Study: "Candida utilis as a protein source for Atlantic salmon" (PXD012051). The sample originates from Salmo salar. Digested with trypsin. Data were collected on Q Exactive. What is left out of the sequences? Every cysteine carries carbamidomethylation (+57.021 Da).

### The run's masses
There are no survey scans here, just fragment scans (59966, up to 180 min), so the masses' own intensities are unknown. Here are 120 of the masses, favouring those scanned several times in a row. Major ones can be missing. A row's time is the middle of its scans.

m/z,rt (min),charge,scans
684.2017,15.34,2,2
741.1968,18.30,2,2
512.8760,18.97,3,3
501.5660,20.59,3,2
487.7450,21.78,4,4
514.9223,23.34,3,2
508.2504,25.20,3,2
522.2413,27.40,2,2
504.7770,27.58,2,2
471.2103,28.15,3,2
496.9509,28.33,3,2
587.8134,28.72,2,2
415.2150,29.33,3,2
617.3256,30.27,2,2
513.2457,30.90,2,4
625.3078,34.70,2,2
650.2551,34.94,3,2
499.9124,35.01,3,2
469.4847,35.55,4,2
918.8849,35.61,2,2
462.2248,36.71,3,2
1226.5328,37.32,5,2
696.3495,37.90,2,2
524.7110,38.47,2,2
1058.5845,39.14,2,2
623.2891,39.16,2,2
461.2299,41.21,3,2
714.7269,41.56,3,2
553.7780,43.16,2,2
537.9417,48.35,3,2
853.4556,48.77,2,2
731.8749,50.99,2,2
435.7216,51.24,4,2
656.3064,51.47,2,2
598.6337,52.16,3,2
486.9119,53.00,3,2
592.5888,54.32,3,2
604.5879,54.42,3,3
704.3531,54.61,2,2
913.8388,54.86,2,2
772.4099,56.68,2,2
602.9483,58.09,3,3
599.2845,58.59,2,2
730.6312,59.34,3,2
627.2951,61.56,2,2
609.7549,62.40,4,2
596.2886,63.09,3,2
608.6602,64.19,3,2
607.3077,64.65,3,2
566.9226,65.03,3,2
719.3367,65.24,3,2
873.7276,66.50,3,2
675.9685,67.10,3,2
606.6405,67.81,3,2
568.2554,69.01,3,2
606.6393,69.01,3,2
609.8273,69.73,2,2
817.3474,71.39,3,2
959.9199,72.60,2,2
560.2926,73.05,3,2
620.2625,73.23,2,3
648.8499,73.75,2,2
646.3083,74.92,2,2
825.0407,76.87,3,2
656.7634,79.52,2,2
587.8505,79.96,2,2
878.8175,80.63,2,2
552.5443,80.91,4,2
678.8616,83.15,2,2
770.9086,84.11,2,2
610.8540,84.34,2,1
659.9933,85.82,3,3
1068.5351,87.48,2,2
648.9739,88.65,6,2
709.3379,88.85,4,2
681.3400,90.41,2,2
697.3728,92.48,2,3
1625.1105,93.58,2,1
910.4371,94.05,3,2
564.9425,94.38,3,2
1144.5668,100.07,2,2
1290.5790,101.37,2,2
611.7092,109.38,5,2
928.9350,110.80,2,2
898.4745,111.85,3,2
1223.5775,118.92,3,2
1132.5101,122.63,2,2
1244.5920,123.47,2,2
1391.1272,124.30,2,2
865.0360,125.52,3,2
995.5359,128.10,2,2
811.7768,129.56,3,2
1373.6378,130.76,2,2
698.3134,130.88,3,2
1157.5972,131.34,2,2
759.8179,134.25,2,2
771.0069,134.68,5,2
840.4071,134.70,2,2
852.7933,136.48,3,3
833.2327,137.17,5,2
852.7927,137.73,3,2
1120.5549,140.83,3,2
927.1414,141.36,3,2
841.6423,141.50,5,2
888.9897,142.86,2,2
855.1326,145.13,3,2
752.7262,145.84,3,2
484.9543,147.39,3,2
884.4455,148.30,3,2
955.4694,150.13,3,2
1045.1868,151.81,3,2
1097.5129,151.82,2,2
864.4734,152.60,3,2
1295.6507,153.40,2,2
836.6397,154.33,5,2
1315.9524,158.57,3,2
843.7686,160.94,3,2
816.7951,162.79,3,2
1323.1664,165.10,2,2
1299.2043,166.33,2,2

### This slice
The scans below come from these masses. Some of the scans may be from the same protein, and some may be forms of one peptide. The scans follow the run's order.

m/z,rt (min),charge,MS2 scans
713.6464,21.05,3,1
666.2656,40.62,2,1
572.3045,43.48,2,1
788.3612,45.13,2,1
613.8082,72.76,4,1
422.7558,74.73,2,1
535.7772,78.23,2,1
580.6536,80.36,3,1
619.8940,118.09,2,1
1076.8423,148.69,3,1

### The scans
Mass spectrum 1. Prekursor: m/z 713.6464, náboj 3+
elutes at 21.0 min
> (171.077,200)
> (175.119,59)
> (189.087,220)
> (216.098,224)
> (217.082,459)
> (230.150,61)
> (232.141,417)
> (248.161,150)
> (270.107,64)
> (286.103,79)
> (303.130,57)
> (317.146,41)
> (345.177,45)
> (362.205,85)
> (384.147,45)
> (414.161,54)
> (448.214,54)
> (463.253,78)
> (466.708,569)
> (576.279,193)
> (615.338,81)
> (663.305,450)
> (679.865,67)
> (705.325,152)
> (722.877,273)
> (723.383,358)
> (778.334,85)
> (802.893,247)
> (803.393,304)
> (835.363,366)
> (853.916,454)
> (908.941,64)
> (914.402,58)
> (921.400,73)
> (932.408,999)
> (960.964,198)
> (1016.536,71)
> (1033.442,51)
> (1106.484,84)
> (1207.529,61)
Explained peaks:
y1 +R 175.119
y2 +G 232.141
y4 +TD 448.214
y6 +SQ 663.305
y7 +D 778.334
y8 +G 835.363
y9 +P 932.408
y9++ 466.708
b2 +KT 230.150
b5 +SCV 576.279
b6 +E 705.325
b8 +TD 921.400
b10 +GQ 1106.484
b11 +T 1207.529
y4-NH3++ 216.098
y9-H2O 914.402
int(TS-H2O) 171.077
int(TS) 189.087
int(TD) 217.082
int(PGD) 270.107
int(SQT) 317.146
Candidate peptides: {"KTSCVETDGQTPGDSQTDGR": 0.99}
Protein: von Willebrand factor (vwf, A0ABM3CDC4)

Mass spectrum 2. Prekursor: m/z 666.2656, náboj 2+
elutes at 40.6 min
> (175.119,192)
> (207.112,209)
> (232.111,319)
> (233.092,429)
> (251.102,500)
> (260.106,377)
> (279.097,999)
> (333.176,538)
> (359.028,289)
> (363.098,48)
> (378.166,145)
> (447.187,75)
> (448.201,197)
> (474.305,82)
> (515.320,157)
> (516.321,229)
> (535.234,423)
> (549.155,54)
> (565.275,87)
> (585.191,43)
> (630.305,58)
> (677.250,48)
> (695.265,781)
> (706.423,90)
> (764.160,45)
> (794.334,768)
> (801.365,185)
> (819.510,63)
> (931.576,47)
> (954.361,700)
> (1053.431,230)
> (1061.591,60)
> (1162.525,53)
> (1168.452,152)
Explained peaks:
y3 +GEK 333.176
y4 +D 448.201
y5 +S 535.234
y6 +C 695.265
y7 +V 794.334
y8 +C 954.361
y9 +V 1053.431
y10 +D 1168.452
b2 +YD 279.097
b3 +V 378.166
y6-H2O 677.250
a2 251.102
int(VC-CO) 232.111
int(VC) 260.106
int(CSD) 363.098
Candidate peptides: {"YDVCVCSDGEK": 0.99}
Protein: von Willebrand factor (vwf, A0ABM3CDC4)

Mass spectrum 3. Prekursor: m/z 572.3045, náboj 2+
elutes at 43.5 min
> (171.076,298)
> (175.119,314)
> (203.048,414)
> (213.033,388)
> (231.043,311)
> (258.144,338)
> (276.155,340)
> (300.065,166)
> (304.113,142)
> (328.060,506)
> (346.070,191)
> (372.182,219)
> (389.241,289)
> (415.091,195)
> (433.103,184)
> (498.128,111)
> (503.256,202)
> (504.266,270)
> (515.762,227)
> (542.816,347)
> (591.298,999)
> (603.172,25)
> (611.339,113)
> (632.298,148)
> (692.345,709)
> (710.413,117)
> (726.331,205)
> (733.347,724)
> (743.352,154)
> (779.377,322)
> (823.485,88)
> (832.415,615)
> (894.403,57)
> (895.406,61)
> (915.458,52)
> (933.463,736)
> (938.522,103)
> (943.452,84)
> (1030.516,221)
Explained peaks:
y1 +R 175.119
y4 +NVD 503.256
y5 +E 632.298
y6 +T 733.347
y7 +V 832.415
y8 +T 933.463
y9 +P 1030.516
y9++ 515.762
y8-H2O 915.458
Candidate peptides: {"IPTVTENVDR": 0.99}
Protein: Vitellogenin (LOC100136426, A0A1S3P927)
Another precursor seems to contribute: CSDSTSDLEK (2+), giving y2 276.155, y3 389.241, y4 504.266, y5 591.298, y6 692.345, y7 779.377, y8 894.403

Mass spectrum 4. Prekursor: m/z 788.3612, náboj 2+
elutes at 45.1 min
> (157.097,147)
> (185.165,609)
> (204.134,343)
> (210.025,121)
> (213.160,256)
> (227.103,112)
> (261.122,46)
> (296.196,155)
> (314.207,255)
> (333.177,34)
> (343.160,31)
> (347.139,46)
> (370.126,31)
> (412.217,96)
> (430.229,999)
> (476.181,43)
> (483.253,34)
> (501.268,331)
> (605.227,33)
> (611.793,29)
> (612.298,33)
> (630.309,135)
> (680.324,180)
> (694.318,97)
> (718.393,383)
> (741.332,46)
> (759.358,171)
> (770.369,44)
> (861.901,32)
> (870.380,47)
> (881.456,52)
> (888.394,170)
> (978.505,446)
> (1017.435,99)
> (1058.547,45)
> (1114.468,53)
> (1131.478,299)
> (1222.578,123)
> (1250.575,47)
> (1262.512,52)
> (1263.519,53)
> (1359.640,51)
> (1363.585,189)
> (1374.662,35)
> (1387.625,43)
Explained peaks:
y2 +GK 204.134
y3 +E 333.177
y4 +P 430.229
y5 +A 501.268
y6 +E 630.309
y7 +E 759.358
y8 +E 888.394
y9 +E 1017.435
y10 +N 1131.478
y11 +M 1262.512
b2 +VI 213.160
b3 +T 314.207
y4-H2O 412.217
y5-H2O 483.253
y6-H2O 612.298
y8-H2O 870.380
b3-H2O 296.196
a2 185.165
int(PE) 227.103
int(TMN) 347.139
int(TMNE) 476.181
y11 isotope 1263.519
Candidate peptides: {"VITMNEEEEAPEGK": 0.99}
Protein: Vitellogenin (LOC100136426, A0A1S3P927)
Another precursor seems to contribute: GQQYHRPYGYHPYPLTMTR (3+), giving y6 718.393, b6 770.369, y7 881.456, y8 978.505, b10 1250.575, b11 1387.625

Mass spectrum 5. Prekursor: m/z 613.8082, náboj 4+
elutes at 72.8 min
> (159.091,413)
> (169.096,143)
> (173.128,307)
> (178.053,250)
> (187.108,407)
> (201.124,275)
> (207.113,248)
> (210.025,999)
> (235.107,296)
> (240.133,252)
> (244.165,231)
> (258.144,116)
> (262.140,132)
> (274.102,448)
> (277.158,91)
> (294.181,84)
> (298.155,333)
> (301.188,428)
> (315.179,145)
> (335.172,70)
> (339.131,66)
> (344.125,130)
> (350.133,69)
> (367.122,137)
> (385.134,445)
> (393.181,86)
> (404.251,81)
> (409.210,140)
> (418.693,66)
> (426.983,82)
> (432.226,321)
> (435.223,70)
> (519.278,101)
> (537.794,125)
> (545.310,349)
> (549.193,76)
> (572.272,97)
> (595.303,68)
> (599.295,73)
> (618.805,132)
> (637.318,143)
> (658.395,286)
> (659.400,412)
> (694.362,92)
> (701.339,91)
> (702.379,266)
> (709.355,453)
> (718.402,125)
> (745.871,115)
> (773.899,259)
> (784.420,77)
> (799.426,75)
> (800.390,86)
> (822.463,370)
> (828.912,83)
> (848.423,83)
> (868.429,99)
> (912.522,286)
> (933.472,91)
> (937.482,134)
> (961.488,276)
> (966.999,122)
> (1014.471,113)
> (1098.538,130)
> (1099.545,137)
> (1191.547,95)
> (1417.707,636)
Explained peaks:
y3 +KEK 404.251
y4 +D 519.278
y6 +AK 718.402
y8 +NE 961.488
y9++ +I 537.794
y10++ +D 595.303
y12 +PM 1417.707
y12++ 709.355
b2 +VS 187.108
b3 +A 258.144
b13++ 745.871
b17++ 966.999
y5-H2O++ 315.179
b2-H2O 169.096
b3-H2O 240.133
int(SAD) 274.102
int(PMD) 344.125
int(DFS) 350.133
W immonium 159.091
Candidate peptides: {"VSADFSIWKPMDINEAKDKEK picked at isotope +1": 0.90}
Protein: ferroxidase (f5, A0A1S3NXF1)
Another precursor seems to contribute: EGTDYLIMGPK (2+), giving y2 244.165, y3 301.188, y4 432.226, y5 545.310, y6 658.395

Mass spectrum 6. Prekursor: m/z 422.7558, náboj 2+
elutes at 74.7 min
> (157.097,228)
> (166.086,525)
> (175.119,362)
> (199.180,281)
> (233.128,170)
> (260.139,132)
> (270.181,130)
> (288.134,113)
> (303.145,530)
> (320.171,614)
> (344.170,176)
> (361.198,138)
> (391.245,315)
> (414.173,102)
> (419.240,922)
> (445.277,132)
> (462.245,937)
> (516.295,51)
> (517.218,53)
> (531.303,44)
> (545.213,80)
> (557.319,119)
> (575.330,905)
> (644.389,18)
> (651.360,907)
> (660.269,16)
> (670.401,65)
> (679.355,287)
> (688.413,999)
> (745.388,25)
Explained peaks:
y1 +R 175.119
y2 +W 361.198
y3 +T 462.245
y4 +L 575.330
y5 +L 688.413
b2 +GV 157.097
b3 +L 270.181
y2-NH3 344.170
y4-H2O 557.319
int(TW-CO) 260.139
int(TW) 288.134
Candidate peptides: {"GVLLTWR": 0.99}
Protein: von Willebrand factor (vwf, A0ABM3CDC4)

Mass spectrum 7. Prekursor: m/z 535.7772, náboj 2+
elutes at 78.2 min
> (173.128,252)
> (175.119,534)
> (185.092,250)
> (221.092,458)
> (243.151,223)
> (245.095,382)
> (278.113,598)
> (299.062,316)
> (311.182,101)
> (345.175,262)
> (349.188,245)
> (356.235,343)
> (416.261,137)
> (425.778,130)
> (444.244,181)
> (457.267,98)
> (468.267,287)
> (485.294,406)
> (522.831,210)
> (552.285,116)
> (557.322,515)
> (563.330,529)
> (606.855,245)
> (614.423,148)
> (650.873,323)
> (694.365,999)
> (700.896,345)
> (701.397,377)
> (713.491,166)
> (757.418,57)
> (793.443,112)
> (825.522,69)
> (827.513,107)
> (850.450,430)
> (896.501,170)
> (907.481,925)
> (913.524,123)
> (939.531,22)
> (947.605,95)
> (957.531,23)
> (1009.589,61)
Explained peaks:
y1 +R 175.119
y3 +QL 416.261
y4 +F 563.330
y5 +M 694.365
y6 +V 793.443
y8 +GG 907.481
b2 +YG 221.092
b3 +G 278.113
Candidate peptides: {"YGGVMFQLR": 0.99}
Protein: von Willebrand factor (vwf, A0ABM3CDC4)

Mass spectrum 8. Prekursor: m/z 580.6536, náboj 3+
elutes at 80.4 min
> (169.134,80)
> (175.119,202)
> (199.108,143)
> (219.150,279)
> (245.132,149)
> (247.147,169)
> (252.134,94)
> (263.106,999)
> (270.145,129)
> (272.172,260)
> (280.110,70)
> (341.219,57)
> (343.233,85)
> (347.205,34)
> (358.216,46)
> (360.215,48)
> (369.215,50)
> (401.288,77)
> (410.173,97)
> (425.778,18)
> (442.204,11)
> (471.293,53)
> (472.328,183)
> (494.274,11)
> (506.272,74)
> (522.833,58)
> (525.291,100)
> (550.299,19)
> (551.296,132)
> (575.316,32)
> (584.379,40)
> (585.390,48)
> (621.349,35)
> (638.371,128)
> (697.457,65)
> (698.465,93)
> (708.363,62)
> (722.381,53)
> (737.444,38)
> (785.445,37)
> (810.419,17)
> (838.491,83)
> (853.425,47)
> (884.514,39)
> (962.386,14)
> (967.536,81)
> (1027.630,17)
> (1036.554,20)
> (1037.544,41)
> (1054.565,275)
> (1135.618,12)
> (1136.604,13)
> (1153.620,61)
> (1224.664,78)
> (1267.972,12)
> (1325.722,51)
Explained peaks:
y1 +R 175.119
y4 +NVH 525.291
y5 +L 638.371
y6 +V 737.444
y7 +T 838.491
y8 +E 967.536
y9 +S 1054.565
y11 +AV 1224.664
y12 +T 1325.722
b2 +VF 247.147
y5-NH3 621.349
y9-H2O 1036.554
y9-NH3 1037.544
y10-H2O 1135.618
y10-NH3 1136.604
a2 219.150
int(APT-H2O) 252.134
int(APT) 270.145
int(PTAV) 369.215
Candidate peptides: {"VFAPTAVSETVLNVHR": 0.99}
Protein: Vitellogenin (LOC100136426, A0A1S3P927)

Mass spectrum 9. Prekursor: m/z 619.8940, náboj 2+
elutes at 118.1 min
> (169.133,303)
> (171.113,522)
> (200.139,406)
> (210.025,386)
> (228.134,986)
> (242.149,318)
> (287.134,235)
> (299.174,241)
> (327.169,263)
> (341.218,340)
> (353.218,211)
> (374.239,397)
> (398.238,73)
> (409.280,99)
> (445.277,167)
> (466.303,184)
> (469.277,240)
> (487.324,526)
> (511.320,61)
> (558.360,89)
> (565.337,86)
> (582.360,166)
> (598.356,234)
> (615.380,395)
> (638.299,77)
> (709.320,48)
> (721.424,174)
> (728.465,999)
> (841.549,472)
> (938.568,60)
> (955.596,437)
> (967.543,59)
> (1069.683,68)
Explained peaks:
y3 +NIK 374.239
y4 +L 487.324
y5 +Q 615.380
y6 +L 728.465
y7 +I 841.549
y8 +N 955.596
b2 +GI 171.113
b4 +LN 398.238
b5 +I 511.320
y5-NH3 598.356
y8-NH3 938.568
int(LN-CO) 200.139
int(LN) 228.134
int(LQ) 242.149
int(ILN) 341.218
int(NILQ) 469.277
Candidate peptides: {"GILNILQLNIK": 0.99}
Protein: Vitellogenin (LOC100136426, A0A1S3P927)

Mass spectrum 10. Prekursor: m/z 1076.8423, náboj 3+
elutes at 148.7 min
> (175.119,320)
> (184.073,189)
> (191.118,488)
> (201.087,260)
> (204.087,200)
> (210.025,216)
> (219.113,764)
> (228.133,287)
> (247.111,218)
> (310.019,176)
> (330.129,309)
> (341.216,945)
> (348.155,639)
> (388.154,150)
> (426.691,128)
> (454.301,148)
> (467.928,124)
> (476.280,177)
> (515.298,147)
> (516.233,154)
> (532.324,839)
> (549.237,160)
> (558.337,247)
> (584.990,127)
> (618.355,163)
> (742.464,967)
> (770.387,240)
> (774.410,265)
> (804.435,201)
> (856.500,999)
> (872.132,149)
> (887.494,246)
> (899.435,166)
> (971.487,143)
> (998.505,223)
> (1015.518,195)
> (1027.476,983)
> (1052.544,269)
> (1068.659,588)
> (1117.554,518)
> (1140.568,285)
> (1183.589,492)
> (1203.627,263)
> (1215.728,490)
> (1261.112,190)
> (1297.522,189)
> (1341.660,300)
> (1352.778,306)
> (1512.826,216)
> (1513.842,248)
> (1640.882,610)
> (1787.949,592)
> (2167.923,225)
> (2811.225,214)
Explained peaks:
y1 +R 175.119
y4 +PFL 532.324
y6 +PL 742.464
y7 +N 856.500
y9 +LV 1068.659
y10 +F 1215.728
y11 +H 1352.778
y12 +C 1512.826
y14 +GA 1640.882
y15 +F 1787.949
y19++ 1117.554
y22++ +GVM 1261.112
b2 +FA 219.113
b3 +E 348.155
y4-NH3 515.298
a2 191.118
int(AE) 201.087
int(AEE) 330.129
y12 isotope 1513.842
Candidate peptides: {"FAEEACGVMMSEVFGACHFLVNPLPFLR": 0.99}
Protein: von Willebrand factor (vwf, A0ABM3CDC4)

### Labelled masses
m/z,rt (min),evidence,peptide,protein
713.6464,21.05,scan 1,KTSCVETDGQTPGDSQTDGR,vwf
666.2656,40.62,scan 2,YDVCVCSDGEK,vwf
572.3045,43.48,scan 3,IPTVTENVDR,Vitellogenin (A0A1S3P927)
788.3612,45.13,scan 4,VITMNEEEEAPEGK,Vitellogenin (A0A1S3P927)
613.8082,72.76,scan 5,VSADFSIWKPMDINEAKDKEK picked at isotope +1,ferroxidase (A0A1S3NXF1)
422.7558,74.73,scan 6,GVLLTWR,vwf
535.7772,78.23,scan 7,YGGVMFQLR,vwf
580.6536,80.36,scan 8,VFAPTAVSETVLNVHR,Vitellogenin (A0A1S3P927)
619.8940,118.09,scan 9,GILNILQLNIK,Vitellogenin (A0A1S3P927)
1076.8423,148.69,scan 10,FAEEACGVMMSEVFGACHFLVNPLPFLR,vwf

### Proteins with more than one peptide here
- Scans 1, 2, 6, 7 and 10: 5 peptides of von Willebrand factor (vwf, A0ABM3CDC4). These scans cover residues 578-605, 609-619, 636-642, 2108-2116 and 2572-2591 of its 2891 residues.
- Scans 3, 4, 8 and 9: 4 peptides of Vitellogenin (LOC100136426, A0A1S3P927). These scans cover residues 119-145, 694-703 and 1058-1071 of its 1659 residues.